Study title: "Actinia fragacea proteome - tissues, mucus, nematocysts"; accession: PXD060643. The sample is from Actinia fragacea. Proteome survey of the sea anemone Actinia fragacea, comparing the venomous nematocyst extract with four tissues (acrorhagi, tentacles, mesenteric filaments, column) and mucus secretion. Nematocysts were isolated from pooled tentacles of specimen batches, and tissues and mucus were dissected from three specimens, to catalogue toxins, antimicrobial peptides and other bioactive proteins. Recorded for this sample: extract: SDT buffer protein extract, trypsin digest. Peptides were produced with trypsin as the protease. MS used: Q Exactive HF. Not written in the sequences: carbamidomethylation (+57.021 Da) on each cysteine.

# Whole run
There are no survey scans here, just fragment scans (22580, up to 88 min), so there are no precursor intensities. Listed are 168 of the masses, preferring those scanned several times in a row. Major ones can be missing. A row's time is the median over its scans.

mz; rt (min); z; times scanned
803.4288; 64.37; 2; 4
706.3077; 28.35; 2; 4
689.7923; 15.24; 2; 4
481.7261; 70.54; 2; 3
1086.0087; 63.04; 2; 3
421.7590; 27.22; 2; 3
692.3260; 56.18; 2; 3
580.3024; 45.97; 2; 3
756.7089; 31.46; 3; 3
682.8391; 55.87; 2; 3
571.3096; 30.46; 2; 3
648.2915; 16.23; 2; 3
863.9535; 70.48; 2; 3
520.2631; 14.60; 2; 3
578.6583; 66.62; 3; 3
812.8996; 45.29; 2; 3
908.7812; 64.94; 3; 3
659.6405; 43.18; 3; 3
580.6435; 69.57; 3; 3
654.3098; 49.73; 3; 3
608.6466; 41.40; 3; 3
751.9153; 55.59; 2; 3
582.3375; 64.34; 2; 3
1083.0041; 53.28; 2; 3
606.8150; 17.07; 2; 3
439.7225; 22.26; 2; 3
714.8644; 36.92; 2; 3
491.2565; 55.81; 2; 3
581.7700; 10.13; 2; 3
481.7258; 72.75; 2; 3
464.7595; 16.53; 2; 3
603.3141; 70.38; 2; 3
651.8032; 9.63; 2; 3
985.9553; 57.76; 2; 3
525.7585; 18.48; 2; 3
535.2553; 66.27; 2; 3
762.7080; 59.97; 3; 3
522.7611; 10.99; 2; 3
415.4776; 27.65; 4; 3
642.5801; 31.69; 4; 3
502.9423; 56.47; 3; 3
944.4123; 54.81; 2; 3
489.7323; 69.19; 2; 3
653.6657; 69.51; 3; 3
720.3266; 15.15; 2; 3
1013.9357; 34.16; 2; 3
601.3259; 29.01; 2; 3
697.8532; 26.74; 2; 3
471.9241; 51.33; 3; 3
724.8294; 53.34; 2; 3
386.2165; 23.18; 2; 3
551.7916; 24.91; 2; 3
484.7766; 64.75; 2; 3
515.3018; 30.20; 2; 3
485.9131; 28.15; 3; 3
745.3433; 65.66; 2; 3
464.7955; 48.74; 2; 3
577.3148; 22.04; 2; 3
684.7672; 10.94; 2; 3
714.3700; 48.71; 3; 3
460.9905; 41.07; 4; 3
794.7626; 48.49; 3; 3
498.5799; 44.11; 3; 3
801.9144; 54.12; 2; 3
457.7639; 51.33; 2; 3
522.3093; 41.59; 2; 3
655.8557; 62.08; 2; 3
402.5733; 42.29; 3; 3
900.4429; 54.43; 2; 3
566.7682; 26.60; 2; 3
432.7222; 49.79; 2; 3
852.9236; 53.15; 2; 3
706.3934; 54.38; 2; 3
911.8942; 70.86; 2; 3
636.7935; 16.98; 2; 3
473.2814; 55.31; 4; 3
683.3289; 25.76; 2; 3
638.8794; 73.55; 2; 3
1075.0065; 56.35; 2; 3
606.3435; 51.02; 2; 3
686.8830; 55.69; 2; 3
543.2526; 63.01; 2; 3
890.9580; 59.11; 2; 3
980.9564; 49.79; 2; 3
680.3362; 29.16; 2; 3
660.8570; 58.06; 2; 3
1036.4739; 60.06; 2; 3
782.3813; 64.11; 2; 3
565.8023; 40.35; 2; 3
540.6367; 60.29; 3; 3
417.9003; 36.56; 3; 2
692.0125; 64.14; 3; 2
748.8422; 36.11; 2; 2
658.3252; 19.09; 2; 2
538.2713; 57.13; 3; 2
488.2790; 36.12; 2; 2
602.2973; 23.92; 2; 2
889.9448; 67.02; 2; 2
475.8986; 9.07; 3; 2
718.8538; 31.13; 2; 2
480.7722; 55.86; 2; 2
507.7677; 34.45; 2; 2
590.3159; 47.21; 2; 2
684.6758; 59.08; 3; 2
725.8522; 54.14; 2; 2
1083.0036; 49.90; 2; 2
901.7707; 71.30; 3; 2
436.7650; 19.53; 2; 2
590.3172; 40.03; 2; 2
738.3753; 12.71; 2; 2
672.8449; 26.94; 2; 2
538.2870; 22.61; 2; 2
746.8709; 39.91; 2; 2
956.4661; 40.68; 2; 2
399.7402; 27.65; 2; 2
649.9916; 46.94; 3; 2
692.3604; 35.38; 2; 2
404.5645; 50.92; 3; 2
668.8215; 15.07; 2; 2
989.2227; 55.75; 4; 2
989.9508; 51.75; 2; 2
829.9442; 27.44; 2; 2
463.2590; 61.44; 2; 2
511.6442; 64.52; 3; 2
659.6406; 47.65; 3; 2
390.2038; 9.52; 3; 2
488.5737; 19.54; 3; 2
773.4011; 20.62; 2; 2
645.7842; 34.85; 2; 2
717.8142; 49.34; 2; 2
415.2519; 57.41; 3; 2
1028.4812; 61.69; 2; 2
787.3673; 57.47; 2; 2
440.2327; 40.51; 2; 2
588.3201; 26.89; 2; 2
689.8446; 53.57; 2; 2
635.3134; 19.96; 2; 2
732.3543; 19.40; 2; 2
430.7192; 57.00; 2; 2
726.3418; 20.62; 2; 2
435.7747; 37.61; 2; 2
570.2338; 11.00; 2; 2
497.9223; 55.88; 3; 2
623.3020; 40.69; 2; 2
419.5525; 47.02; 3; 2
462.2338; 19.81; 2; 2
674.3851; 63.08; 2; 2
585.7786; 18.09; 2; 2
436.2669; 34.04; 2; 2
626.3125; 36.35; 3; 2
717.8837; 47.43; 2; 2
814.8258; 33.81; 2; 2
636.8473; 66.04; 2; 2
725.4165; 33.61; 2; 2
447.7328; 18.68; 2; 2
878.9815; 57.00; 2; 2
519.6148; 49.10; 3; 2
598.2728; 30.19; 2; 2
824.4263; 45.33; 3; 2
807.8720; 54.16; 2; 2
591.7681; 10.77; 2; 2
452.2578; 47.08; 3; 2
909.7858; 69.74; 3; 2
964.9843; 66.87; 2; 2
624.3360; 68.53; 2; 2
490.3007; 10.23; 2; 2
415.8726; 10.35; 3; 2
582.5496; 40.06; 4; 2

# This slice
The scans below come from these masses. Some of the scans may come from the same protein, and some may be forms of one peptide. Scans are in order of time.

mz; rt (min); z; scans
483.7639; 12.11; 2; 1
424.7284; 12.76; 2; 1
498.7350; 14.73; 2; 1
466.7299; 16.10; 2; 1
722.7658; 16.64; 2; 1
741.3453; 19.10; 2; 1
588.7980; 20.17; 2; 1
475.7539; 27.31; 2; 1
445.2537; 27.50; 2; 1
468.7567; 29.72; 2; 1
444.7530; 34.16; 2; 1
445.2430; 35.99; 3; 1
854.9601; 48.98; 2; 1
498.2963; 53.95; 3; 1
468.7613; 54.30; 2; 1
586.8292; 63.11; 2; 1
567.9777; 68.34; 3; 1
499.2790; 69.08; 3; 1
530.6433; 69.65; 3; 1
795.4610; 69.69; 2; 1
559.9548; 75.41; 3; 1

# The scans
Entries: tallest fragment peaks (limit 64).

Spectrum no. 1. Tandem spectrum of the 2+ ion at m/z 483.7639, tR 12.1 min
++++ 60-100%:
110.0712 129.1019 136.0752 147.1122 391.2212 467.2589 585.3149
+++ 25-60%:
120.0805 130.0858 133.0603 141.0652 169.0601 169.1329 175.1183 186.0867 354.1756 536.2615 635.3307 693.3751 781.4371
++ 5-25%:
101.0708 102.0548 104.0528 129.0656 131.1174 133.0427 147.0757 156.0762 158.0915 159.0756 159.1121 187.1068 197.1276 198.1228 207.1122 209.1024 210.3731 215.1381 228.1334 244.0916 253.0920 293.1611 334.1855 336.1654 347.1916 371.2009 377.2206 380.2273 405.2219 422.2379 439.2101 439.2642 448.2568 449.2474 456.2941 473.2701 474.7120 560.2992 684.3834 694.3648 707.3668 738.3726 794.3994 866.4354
Top hit: ANPVHAMVK
Conf.: very strong
Also possible: none close
Assignments: 147.1122 y(1), 377.2206 y(3), 448.2568 y(4), 585.3149 y(5), 293.1611 y(5)^2+, 684.3834 y(6), 781.4371 y(7), 391.2212 y(7)^2+, 186.0867 b(2), 129.1019 y(1)-18, 130.0858 y(1)-17, 334.1855 y(6)-17^2+, 169.0601 b(2)-17, 158.0915 a(2), 405.2219 internal-PVHA, 439.2101 internal-VHAM, 536.2615 internal-PVHAM, 635.3307 internal-PVHAMV, 104.0528 immonium M, 110.0712 immonium H

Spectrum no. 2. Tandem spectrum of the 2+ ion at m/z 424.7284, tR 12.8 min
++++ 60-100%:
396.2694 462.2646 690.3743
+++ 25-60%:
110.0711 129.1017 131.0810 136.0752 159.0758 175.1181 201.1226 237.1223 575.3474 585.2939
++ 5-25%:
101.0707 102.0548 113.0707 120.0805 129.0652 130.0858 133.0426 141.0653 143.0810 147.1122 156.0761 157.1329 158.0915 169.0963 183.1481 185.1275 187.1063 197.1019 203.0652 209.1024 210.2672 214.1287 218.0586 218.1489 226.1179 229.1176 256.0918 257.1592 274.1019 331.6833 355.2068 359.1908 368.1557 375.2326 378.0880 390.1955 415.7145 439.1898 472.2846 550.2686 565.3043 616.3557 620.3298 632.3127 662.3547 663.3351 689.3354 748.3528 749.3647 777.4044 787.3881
Top hit: ASDISTVR
Conf.: very strong
Also possible: none close
Assignments: 175.1181 y(1), 375.2326 y(3), 462.2646 y(4), 575.3474 y(5), 690.3743 y(6), 777.4044 y(7), 159.0758 b(2), 274.1019 b(3), 158.0915 y(1)-17, 257.1592 y(2)-17, 141.0653 b(2)-18, 256.0918 b(3)-18, 131.0810 a(2)

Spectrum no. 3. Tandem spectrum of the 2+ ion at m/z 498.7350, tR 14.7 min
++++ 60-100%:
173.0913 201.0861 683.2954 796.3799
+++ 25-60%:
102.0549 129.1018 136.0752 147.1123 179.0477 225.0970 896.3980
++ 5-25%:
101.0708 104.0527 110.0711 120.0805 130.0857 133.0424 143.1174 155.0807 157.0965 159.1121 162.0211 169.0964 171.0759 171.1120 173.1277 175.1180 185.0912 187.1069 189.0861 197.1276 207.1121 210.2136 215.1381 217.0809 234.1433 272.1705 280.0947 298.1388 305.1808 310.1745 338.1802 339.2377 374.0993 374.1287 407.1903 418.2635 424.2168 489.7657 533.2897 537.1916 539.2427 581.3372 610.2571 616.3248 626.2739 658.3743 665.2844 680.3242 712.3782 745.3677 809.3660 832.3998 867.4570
Top hit: AELGSDNYK
Conf.: very strong
Also possible: none close
Assignments: 147.1123 y(1), 310.1745 y(2), 424.2168 y(3), 539.2427 y(4), 626.2739 y(5), 683.2954 y(6), 796.3799 y(7), 201.0861 b(2), 129.1018 y(1)-18, 130.0857 y(1)-17, 407.1903 y(3)-17, 665.2844 y(6)-18, 173.0913 a(2), 143.1174 internal-LG-28, 171.1120 internal-LG, 374.1287 internal-GSDN, 102.0549 immonium E, 136.0752 immonium Y

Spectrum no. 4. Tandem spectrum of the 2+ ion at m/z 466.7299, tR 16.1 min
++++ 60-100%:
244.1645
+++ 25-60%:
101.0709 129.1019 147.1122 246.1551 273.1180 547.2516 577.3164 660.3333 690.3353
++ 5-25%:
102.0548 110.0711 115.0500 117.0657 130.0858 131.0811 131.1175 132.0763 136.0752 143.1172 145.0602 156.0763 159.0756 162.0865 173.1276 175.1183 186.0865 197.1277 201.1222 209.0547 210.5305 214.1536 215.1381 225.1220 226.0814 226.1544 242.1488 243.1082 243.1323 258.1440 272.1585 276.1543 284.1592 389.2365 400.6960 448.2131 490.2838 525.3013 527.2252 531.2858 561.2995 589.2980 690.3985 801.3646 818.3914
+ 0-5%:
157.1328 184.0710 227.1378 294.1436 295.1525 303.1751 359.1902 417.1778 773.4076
Top hit: no confident match

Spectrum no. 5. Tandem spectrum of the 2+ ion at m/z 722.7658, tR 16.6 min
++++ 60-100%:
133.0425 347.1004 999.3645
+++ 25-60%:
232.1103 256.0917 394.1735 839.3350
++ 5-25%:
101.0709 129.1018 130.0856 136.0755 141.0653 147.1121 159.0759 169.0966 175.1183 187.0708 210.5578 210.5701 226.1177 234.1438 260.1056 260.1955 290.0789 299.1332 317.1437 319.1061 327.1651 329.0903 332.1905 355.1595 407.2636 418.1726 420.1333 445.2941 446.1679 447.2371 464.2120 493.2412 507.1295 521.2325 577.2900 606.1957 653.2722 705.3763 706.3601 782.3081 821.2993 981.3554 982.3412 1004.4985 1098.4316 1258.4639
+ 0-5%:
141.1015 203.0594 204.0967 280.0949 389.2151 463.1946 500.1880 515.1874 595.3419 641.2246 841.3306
Top hit: GECVCGECVCSK
Conf.: strong
Also possible: none close
Assignments: 147.1121 y(1), 234.1438 y(2), 394.1735 y(3), 493.2412 y(4), 653.2722 y(5), 782.3081 y(6), 839.3350 y(7), 999.3645 y(8), 500.1880 y(8)^2+, 1098.4316 y(9), 1258.4639 y(10), 187.0708 b(2), 347.1004 b(3), 446.1679 b(4), 606.1957 b(5), 129.1018 y(1)-18, 130.0856 y(1)-17, 981.3554 y(8)-18, 982.3412 y(8)-17, 329.0903 b(3)-18, 159.0759 a(2), 319.1061 a(3), 418.1726 a(4), 232.1103 internal-CV-28, 260.1056 internal-CV, 290.0789 internal-EC, 420.1333 internal-CVC, 507.1295 internal-CGEC, 133.0425 immonium C(cam)

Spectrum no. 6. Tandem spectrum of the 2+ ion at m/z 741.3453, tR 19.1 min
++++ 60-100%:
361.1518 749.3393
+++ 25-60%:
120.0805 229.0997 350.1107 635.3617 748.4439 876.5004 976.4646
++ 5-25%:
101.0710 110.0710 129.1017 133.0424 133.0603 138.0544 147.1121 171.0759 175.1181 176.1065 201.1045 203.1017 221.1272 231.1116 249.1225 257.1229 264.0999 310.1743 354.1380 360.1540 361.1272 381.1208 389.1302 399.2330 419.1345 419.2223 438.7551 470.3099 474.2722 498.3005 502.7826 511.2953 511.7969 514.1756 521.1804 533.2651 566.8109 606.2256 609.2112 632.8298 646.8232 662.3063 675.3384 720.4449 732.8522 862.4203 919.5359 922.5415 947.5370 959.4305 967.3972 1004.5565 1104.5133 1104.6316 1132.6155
Top hit: FTEQNISENSNAK
Conf.: very strong
Also possible: none close
Assignments: 147.1121 y(1), 419.2223 y(4), 533.2651 y(5), 662.3063 y(6), 749.3393 y(7), 862.4203 y(8), 976.4646 y(9), 1104.5133 y(10), 249.1225 b(2), 129.1017 y(1)-18, 959.4305 y(9)-17, 231.1116 b(2)-18, 360.1540 b(3)-18, 221.1272 a(2), 101.0710 immonium Q, 120.0805 immonium F

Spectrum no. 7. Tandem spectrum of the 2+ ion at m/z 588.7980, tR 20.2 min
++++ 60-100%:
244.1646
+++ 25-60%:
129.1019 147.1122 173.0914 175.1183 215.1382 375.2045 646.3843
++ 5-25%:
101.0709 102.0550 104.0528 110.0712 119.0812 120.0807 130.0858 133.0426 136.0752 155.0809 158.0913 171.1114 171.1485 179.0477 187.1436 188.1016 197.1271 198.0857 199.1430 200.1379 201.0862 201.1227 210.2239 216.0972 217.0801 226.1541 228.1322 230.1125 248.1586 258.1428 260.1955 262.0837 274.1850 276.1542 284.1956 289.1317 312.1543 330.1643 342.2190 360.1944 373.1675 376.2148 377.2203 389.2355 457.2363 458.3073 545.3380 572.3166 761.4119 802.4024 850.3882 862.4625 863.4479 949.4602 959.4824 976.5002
Top hit: AENTDTSALVR
Conf.: very strong
Also possible: none close
Assignments: 175.1183 y(1), 274.1850 y(2), 458.3073 y(4), 545.3380 y(5), 646.3843 y(6), 761.4119 y(7), 862.4625 y(8), 976.5002 y(9), 201.0862 b(2), 158.0913 y(1)-17, 959.4824 y(9)-17, 173.0914 a(2), 284.1956 internal-ALV, 102.0550 immonium E

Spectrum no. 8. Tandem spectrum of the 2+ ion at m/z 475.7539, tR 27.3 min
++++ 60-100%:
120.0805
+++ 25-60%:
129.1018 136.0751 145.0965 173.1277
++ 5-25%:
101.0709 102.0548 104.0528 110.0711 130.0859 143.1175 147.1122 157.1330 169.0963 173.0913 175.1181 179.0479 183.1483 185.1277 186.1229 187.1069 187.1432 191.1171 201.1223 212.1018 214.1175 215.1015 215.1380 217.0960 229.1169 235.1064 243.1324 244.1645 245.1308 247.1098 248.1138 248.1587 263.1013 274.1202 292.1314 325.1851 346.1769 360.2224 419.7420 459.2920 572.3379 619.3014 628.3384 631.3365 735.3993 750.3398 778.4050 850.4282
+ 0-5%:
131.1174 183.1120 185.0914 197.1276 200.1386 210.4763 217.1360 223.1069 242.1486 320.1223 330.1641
Top hit: TAFGDVNVK
Conf.: strong
Also possible: none close
Assignments: 147.1122 y(1), 360.2224 y(3), 459.2920 y(4), 631.3365 y(6), 778.4050 y(7), 173.0913 b(2), 129.1018 y(1)-18, 130.0859 y(1)-17, 145.0965 a(2), 320.1223 internal-FGD, 120.0805 immonium F

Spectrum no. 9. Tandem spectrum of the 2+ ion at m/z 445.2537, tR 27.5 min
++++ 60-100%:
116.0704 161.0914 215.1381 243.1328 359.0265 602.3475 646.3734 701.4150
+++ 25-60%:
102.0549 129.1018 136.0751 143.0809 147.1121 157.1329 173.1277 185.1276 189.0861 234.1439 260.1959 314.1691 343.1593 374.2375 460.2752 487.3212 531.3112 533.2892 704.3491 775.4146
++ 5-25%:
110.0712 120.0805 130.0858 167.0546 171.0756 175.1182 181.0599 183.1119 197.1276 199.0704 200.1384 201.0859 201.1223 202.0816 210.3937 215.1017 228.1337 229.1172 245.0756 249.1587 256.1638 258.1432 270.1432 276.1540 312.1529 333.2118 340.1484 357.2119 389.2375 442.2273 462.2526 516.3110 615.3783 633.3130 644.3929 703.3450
Top hit: STVDINLK
Conf.: very strong
Also possible: none close
Assignments: 147.1121 y(1), 260.1959 y(2), 374.2375 y(3), 487.3212 y(4), 602.3475 y(5), 701.4150 y(6), 189.0861 b(2), 129.1018 y(1)-18, 130.0858 y(1)-17, 357.2119 y(3)-17, 171.0756 b(2)-18, 270.1432 b(3)-18, 161.0914 a(2), 343.1593 internal-DIN, 442.2273 internal-VDIN

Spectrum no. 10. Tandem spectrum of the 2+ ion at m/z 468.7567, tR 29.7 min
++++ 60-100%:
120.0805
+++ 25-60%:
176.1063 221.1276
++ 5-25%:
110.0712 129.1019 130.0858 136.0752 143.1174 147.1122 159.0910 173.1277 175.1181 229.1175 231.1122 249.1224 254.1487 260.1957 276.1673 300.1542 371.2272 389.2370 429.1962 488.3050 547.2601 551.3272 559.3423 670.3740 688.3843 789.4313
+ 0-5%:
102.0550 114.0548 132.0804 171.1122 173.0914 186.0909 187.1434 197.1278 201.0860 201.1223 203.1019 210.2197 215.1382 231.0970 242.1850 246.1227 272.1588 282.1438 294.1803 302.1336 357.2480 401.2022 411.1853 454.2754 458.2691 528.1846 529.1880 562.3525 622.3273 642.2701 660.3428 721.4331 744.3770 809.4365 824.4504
Top hit: FTEAVELK
Conf.: very strong
Also possible: none close
Assignments: 147.1122 y(1), 260.1957 y(2), 389.2370 y(3), 488.3050 y(4), 559.3423 y(5), 688.3843 y(6), 789.4313 y(7), 249.1224 b(2), 129.1019 y(1)-18, 130.0858 y(1)-17, 242.1850 y(2)-18, 371.2272 y(3)-18, 670.3740 y(6)-18, 231.1122 b(2)-18, 221.1276 a(2), 143.1174 internal-AV-28, 171.1122 internal-AV, 173.0914 internal-EA-28, 201.0860 internal-EA, 201.1223 internal-VE-28, 203.1019 internal-TE-28, 229.1175 internal-VE, 231.0970 internal-TE, 282.1438 internal-EAV-18, 300.1542 internal-EAV, 302.1336 internal-TEA, 401.2022 internal-TEAV, 429.1962 internal-EAVE, 102.0550 immonium E, 120.0805 immonium F

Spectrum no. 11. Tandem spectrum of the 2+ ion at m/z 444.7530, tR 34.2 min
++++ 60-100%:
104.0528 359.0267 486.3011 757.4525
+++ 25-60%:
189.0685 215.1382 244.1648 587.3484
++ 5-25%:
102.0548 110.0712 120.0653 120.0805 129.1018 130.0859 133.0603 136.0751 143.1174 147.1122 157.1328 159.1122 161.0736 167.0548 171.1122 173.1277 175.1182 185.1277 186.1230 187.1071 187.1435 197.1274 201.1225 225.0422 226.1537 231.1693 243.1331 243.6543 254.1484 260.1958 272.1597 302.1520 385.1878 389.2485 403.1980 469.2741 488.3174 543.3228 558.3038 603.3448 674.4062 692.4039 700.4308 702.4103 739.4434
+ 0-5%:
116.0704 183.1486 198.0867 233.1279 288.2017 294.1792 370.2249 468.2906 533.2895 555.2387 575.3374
Top hit: MGLTPTLR
Conf.: very strong
Also possible: none close
Assignments: 175.1182 y(1), 288.2017 y(2), 389.2485 y(3), 486.3011 y(4), 243.6543 y(4)^2+, 587.3484 y(5), 294.1792 y(5)^2+, 700.4308 y(6), 757.4525 y(7), 189.0685 b(2), 302.1520 b(3), 403.1980 b(4), 468.2906 y(4)-18, 469.2741 y(4)-17, 739.4434 y(7)-18, 370.2249 y(7)-18^2+, 385.1878 b(4)-18, 161.0736 a(2), 143.1174 internal-GL-28, 171.1122 internal-GL, 187.1435 internal-LT-28, 197.1274 internal-LT-18, 215.1382 internal-LT, 254.1484 internal-GLT-18, 272.1597 internal-GLT, 104.0528 immonium M

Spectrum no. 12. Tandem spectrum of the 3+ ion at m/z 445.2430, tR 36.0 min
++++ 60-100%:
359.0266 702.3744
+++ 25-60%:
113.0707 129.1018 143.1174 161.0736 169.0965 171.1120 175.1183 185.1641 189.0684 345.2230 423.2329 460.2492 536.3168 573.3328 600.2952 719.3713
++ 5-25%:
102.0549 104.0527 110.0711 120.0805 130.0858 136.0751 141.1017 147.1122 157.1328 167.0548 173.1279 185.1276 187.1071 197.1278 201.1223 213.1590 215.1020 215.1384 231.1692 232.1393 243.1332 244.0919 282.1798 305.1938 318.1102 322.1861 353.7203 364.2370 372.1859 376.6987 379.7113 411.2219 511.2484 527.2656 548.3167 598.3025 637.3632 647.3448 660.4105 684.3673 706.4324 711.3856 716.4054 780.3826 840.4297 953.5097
Top hit: KNEIDPTLTFR
Conf.: very strong
Also possible: none close
Assignments: 175.1183 y(1), 322.1861 y(2), 423.2329 y(3), 536.3168 y(4), 637.3632 y(5), 372.1859 b(3), 600.2952 b(5), 716.4054 y(6)-18, 113.0707 b(2)-18^2+, 780.3826 b(7)-18, 102.0549 immonium E, 120.0805 immonium F

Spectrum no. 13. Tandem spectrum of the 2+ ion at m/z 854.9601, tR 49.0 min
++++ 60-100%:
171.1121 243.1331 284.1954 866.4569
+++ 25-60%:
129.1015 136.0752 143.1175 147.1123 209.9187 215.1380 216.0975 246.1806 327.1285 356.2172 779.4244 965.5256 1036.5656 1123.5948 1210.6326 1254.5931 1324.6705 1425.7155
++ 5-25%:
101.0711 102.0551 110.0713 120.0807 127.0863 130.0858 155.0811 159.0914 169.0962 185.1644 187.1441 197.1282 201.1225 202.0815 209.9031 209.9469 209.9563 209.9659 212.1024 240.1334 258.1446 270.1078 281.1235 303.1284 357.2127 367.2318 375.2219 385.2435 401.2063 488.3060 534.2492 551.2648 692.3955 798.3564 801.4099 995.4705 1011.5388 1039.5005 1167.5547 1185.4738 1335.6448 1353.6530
Top hit: AVITNSSAVSSGFLEVK
Conf.: very strong
Also possible: none close
Assignments: 147.1123 y(1), 246.1806 y(2), 375.2219 y(3), 488.3060 y(4), 692.3955 y(6), 779.4244 y(7), 866.4569 y(8), 965.5256 y(9), 1036.5656 y(10), 1123.5948 y(11), 1210.6326 y(12), 1324.6705 y(13), 1425.7155 y(14), 171.1121 b(2), 284.1954 b(3), 385.2435 b(4), 129.1015 y(1)-18, 130.0858 y(1)-17, 357.2127 y(3)-18, 367.2318 b(4)-18, 143.1175 a(2), 187.1441 internal-IT-28, 197.1282 internal-IT-18, 202.0815 internal-NS, 215.1380 internal-IT, 216.0975 internal-TN, 240.1334 internal-SAV-18, 243.1331 internal-LE, 258.1446 internal-SAV, 303.1284 internal-TNS, 102.0551 immonium E, 120.0807 immonium F
Likely co-fragmented peptide: GPGDPSNFDDYEEEPLHISSTEK/3 at m/z 855.04, with 155.0811 b(2), 212.1024 b(3), 327.1285 b(4), 551.2648 y(5), 801.4099 y(7), 1011.5388 y(9)

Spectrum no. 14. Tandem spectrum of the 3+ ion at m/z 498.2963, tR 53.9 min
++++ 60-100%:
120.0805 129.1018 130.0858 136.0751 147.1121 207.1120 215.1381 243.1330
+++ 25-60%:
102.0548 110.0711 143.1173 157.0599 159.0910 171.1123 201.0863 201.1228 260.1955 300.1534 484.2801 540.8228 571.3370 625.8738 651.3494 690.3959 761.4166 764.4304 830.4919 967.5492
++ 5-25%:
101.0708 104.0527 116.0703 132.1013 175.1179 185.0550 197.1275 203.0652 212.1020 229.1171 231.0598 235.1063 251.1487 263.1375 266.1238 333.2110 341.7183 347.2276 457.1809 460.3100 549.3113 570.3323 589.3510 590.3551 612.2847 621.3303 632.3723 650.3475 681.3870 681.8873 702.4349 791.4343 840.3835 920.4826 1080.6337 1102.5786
Top hit: IEAVLHQLELSIK
Conf.: very strong
Also possible: none close
Assignments: 147.1121 y(1), 260.1955 y(2), 347.2276 y(3), 460.3100 y(4), 589.3510 y(5), 702.4349 y(6), 830.4919 y(7), 967.5492 y(8), 484.2801 y(8)^2+, 1080.6337 y(9), 540.8228 y(9)^2+, 590.3551 y(10)^2+, 625.8738 y(11)^2+, 690.3959 y(12)^2+, 243.1330 b(2), 791.4343 b(7), 129.1018 y(1)-18, 130.0858 y(1)-17, 571.3370 y(5)-18, 681.3870 y(12)-18^2+, 681.8873 y(12)-17^2+, 215.1381 a(2), 143.1173 internal-AV-28, 171.1123 internal-AV, 201.0863 internal-EA, 201.1228 internal-LS, 251.1487 internal-LH, 266.1238 internal-HQ, 300.1534 internal-EAV, 101.0708 immonium Q, 102.0548 immonium E, 110.0711 immonium H

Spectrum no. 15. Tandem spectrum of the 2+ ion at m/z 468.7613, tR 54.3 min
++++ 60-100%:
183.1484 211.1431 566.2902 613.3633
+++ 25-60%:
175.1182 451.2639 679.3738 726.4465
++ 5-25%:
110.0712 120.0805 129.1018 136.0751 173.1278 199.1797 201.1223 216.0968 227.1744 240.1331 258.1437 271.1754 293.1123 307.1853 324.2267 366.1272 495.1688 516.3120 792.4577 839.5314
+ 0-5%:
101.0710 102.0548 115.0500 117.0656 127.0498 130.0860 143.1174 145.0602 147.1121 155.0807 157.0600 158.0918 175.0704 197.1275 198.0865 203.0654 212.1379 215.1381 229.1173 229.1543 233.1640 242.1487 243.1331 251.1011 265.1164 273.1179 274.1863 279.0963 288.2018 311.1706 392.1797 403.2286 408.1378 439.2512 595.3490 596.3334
Top hit: GSLIDYLR
Conf.: very strong
Also possible: none close
Assignments: 175.1182 y(1), 288.2018 y(2), 451.2639 y(3), 566.2902 y(4), 679.3738 y(5), 792.4577 y(6), 145.0602 b(2), 258.1437 b(3), 158.0918 y(1)-17, 271.1754 y(2)-17, 127.0498 b(2)-18, 240.1331 b(3)-18, 117.0656 a(2), 392.1797 internal-IDY, 136.0751 immonium Y

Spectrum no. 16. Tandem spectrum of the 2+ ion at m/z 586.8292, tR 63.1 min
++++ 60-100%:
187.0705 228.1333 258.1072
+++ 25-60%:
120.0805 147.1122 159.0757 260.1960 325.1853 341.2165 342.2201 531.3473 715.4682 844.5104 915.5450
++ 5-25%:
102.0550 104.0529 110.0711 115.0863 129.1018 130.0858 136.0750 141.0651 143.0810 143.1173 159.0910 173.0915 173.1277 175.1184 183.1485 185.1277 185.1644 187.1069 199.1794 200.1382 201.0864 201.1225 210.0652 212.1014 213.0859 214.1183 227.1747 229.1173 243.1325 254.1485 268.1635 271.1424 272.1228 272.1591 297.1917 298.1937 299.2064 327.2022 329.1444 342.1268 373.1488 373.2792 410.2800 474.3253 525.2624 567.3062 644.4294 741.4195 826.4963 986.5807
Top hit: DAAAEALGTLLK
Conf.: very strong
Also possible: none close
Assignments: 147.1122 y(1), 260.1960 y(2), 373.2792 y(3), 474.3253 y(4), 531.3473 y(5), 644.4294 y(6), 715.4682 y(7), 844.5104 y(8), 915.5450 y(9), 986.5807 y(10), 187.0705 b(2), 258.1072 b(3), 329.1444 b(4), 129.1018 y(1)-18, 130.0858 y(1)-17, 826.4963 y(8)-18, 159.0757 a(2), 115.0863 internal-AA-28, 143.0810 internal-AA, 173.0915 internal-AE-28, 185.1277 internal-AL, 199.1794 internal-LL-28, 201.0864 internal-AE, 214.1183 internal-AAA, 227.1747 internal-LL, 254.1485 internal-LGT-18, 272.1228 internal-AAE, 272.1591 internal-LGT, 102.0550 immonium E

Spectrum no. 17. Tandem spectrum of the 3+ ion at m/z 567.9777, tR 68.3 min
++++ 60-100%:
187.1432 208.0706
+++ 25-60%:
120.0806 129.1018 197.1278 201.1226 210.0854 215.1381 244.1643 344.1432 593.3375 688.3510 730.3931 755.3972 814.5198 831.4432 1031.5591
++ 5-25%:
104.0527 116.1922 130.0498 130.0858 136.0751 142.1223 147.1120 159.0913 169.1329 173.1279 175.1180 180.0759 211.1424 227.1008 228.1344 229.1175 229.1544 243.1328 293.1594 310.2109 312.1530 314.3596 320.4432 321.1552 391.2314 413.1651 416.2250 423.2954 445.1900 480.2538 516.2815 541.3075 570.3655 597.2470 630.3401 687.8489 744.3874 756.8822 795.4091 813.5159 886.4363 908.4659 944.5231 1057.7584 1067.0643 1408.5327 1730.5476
Top hit: ITLDDISLTHLTFGR
Conf.: very strong
Also possible: none close
Assignments: 175.1180 y(1), 480.2538 y(4), 593.3375 y(5), 730.3931 y(6), 831.4432 y(7), 416.2250 y(7)^2+, 944.5231 y(8), 1031.5591 y(9), 516.2815 y(9)^2+, 630.3401 y(11)^2+, 687.8489 y(12)^2+, 744.3874 y(13)^2+, 215.1381 b(2), 197.1278 b(2)-18, 310.2109 b(3)-18, 755.3972 b(14)-18^2+, 187.1432 a(2), 344.1432 internal-LDD, 445.1900 internal-TLDD, 120.0806 immonium F, 688.3510 y(12)^2+ 13C

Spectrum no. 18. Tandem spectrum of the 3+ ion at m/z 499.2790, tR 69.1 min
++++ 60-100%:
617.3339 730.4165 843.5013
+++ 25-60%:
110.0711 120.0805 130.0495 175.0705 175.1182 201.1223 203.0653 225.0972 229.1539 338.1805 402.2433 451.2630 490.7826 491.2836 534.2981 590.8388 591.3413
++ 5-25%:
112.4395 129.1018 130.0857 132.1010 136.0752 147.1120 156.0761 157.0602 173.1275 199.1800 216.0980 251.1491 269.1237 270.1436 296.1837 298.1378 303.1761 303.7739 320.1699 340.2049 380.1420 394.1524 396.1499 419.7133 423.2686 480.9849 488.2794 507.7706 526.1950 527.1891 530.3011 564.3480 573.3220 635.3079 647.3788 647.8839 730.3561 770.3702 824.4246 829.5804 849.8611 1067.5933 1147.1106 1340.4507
Top hit: DSILSHLLSQVQR
Conf.: very strong
Also possible: none close
Assignments: 175.1182 y(1), 303.1761 y(2), 402.2433 y(3), 530.3011 y(4), 617.3339 y(5), 730.4165 y(6), 843.5013 y(7), 490.7826 y(8)^2+, 1067.5933 y(9), 534.2981 y(9)^2+, 590.8388 y(10)^2+, 647.3788 y(11)^2+, 203.0653 b(2), 298.1378 b(3)-18, 635.3079 b(6)-18, 175.0705 a(2), 173.1275 internal-SI-28, 201.1223 internal-SI, 216.0980 internal-SQ, 225.0972 internal-SH, 251.1491 internal-HL, 320.1699 internal-LSH-18, 338.1805 internal-LSH, 451.2630 internal-ILSH, 110.0711 immonium H, 591.3413 y(10)^2+ 13C, 647.8839 y(11)^2+ 13C

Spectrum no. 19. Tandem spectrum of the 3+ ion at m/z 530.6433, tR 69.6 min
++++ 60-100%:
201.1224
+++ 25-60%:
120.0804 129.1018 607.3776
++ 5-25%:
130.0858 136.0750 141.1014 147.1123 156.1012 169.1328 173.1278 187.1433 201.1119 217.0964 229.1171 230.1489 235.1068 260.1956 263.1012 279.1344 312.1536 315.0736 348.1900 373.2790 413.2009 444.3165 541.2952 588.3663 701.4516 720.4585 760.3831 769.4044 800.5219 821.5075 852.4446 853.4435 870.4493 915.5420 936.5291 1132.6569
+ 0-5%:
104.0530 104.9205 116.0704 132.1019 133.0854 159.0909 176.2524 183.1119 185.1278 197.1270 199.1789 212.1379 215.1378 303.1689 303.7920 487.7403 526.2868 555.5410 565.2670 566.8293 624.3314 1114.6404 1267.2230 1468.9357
Top hit: DITKPVDTLYAILK
Conf.: very strong
Also possible: none close
Assignments: 147.1123 y(1), 260.1956 y(2), 373.2790 y(3), 187.1433 y(3)^2+, 444.3165 y(4), 607.3776 y(5), 720.4585 y(6), 821.5075 y(7), 936.5291 y(8), 1132.6569 y(10), 566.8293 y(10)^2+, 229.1171 b(2), 769.4044 b(7), 870.4493 b(8), 129.1018 y(1)-18, 130.0858 y(1)-17, 1114.6404 y(10)-18, 312.1536 b(3)-18, 852.4446 b(8)-18, 201.1224 a(2), 169.1328 internal-PV-28, 185.1278 internal-AI, 197.1270 internal-PV, 212.1379 internal-TK-18, 215.1378 internal-IT, 230.1489 internal-TK, 235.1068 internal-YA, 348.1900 internal-LYA, 413.2009 internal-PVDT, 526.2868 internal-PVDTL, 136.0750 immonium Y

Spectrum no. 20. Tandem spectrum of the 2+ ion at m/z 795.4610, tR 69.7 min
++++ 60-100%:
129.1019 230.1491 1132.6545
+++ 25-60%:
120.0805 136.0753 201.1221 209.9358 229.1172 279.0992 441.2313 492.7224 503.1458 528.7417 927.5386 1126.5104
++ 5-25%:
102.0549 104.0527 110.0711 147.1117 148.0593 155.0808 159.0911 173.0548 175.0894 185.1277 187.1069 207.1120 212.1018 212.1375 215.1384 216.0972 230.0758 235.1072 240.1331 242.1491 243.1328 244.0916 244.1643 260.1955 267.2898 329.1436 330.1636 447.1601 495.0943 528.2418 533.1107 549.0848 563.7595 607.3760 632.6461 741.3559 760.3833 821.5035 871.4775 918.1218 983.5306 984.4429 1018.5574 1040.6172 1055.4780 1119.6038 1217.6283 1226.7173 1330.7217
The same neutral mass as scan 19, in a different charge state and at about the same time. Shared peaks include scan 19's b(2), y(1), y(2), y(5), y(7) and y(10).
Top hit: DITKPVDTLYAILK
Conf.: very strong
Also possible: none close
Assignments: 147.1117 y(1), 260.1955 y(2), 607.3760 y(5), 821.5035 y(7), 1132.6545 y(10), 229.1172 b(2), 330.1636 b(3), 983.5306 b(9), 1217.6283 b(11), 1330.7217 b(12), 129.1019 y(1)-18, 441.2313 b(4)-17, 201.1221 a(2), 136.0753 immonium Y

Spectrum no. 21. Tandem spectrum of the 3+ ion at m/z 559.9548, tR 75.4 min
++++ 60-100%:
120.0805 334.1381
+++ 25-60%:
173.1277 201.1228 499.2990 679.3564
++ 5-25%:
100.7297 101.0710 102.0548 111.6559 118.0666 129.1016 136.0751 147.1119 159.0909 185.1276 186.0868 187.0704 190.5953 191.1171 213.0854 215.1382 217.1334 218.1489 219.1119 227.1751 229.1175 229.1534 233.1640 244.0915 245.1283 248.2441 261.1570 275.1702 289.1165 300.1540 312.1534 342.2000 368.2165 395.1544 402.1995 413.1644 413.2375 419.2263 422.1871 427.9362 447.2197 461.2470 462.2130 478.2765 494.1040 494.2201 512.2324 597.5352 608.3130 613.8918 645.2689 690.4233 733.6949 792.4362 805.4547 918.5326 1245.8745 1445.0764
Top hit: EAETVDQLLAFWGAK
Conf.: very strong
Also possible: none close
Assignments: 147.1119 y(1), 218.1489 y(2), 275.1702 y(3), 461.2470 y(4), 608.3130 y(5), 679.3564 y(6), 792.4362 y(7), 645.2689 b(6), 129.1016 y(1)-18, 201.1228 y(2)-17, 413.1644 b(4)-18, 512.2324 b(5)-18, 102.0548 a(1), 462.2130 internal-AFWG, 101.0710 immonium Q, 120.0805 immonium F, 159.0909 immonium W

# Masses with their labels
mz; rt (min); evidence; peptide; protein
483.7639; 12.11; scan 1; ANPVHAMVK; Uncharacterized protein LOC116295159 (A0A6P8HTM5)
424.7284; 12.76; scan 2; ASDISTVR; RNA helicase (A0A6P8HAF5)
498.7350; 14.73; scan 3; AELGSDNYK; Succinate dehydrogenase [ubiquinone] iron-sulfur subunit, mitochondrial (A0A6P8IP57)
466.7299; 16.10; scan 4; unlabelled; -
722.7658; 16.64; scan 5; GECVCGECVCSK; Integrin beta (A0A6P8I7I9)
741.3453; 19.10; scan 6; FTEQNISENSNAK; Uncharacterized protein LOC116287253 isoform X1 (A0A6P8H2A9)
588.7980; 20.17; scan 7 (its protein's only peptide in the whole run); AENTDTSALVR; Protein FAM114A2-like (A0A6P8J5Y7) (rests on one peptide)
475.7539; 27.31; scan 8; TAFGDVNVK; Integrin beta (A0A6P8I7I9)
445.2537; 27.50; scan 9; STVDINLK; Keratinocyte proline-rich protein-like isoform X1 (A0A6P8HGJ1) (or a close relative)
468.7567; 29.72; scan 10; FTEAVELK; Prohibitin (A0A6P8HVK6)
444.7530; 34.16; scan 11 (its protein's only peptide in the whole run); MGLTPTLR; ribose-5-phosphate isomerase (A0A6P8IW83) (rests on one peptide)
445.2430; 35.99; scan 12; KNEIDPTLTFR; Succinate dehydrogenase [ubiquinone] iron-sulfur subunit, mitochondrial (A0A6P8IP57)
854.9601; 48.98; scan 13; AVITNSSAVSSGFLEVK; Uncharacterized protein LOC116287253 isoform X1 (A0A6P8H2A9)
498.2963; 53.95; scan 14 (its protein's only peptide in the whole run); IEAVLHQLELSIK; Presequence protease, mitochondrial (A0A6P8I4G8) (rests on one peptide)
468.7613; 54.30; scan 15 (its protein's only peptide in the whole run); GSLIDYLR; Tyrosine-protein kinase (A0A6P8I9M1) (rests on one peptide)
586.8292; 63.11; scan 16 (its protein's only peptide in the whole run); DAAAEALGTLLK; Cytoskeleton-associated protein 5-like (A0A6P8IJR5) (rests on one peptide)
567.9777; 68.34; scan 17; ITLDDISLTHLTFGR; Prohibitin (A0A6P8HVK6)
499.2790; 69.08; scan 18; DSILSHLLSQVQR; Uncharacterized protein LOC116287253 isoform X1 (A0A6P8H2A9)
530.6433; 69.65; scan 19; DITKPVDTLYAILK; RNA helicase (A0A6P8HAF5)
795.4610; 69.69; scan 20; DITKPVDTLYAILK; RNA helicase (A0A6P8HAF5)
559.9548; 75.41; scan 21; EAETVDQLLAFWGAK; Uncharacterized protein LOC116295159 (A0A6P8HTM5)

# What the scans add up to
- Scans 1 and 21: 2 peptides of Uncharacterized protein LOC116295159 (LOC116295159, A0A6P8HTM5, Actinia tenebrosa). These scans cover residues 67-75 and 429-443 of its 445 residues.
- Scans 2, 19 and 20: 2 peptides of RNA helicase (LOC116289777, A0A6P8HAF5, Actinia tenebrosa). These scans cover residues 169-182 and 765-772 of its 1247 residues.
- Scans 3 and 12: 2 peptides of Succinate dehydrogenase [ubiquinone] iron-sulfur subunit, mitochondrial (LOC116303256, A0A6P8IP57, Actinia tenebrosa). These scans cover residues 81-91 and 233-241 of its 285 residues.
- Scans 5 and 8: 2 peptides of Integrin beta (LOC116296725, A0A6P8I7I9, Actinia tenebrosa). These scans cover residues 429-437 and 530-541 of its 798 residues.
- Scans 6, 13 and 18: 3 peptides of Uncharacterized protein LOC116287253 isoform X1 (LOC116287253, A0A6P8H2A9, Actinia tenebrosa). These scans cover residues 180-192, 291-307 and 2245-2257 of its 3212 residues.
- Scans 10 and 17: 2 peptides of Prohibitin (LOC116295634, A0A6P8HVK6, Actinia tenebrosa). These scans cover residues 163-177 and 179-186 of its 274 residues.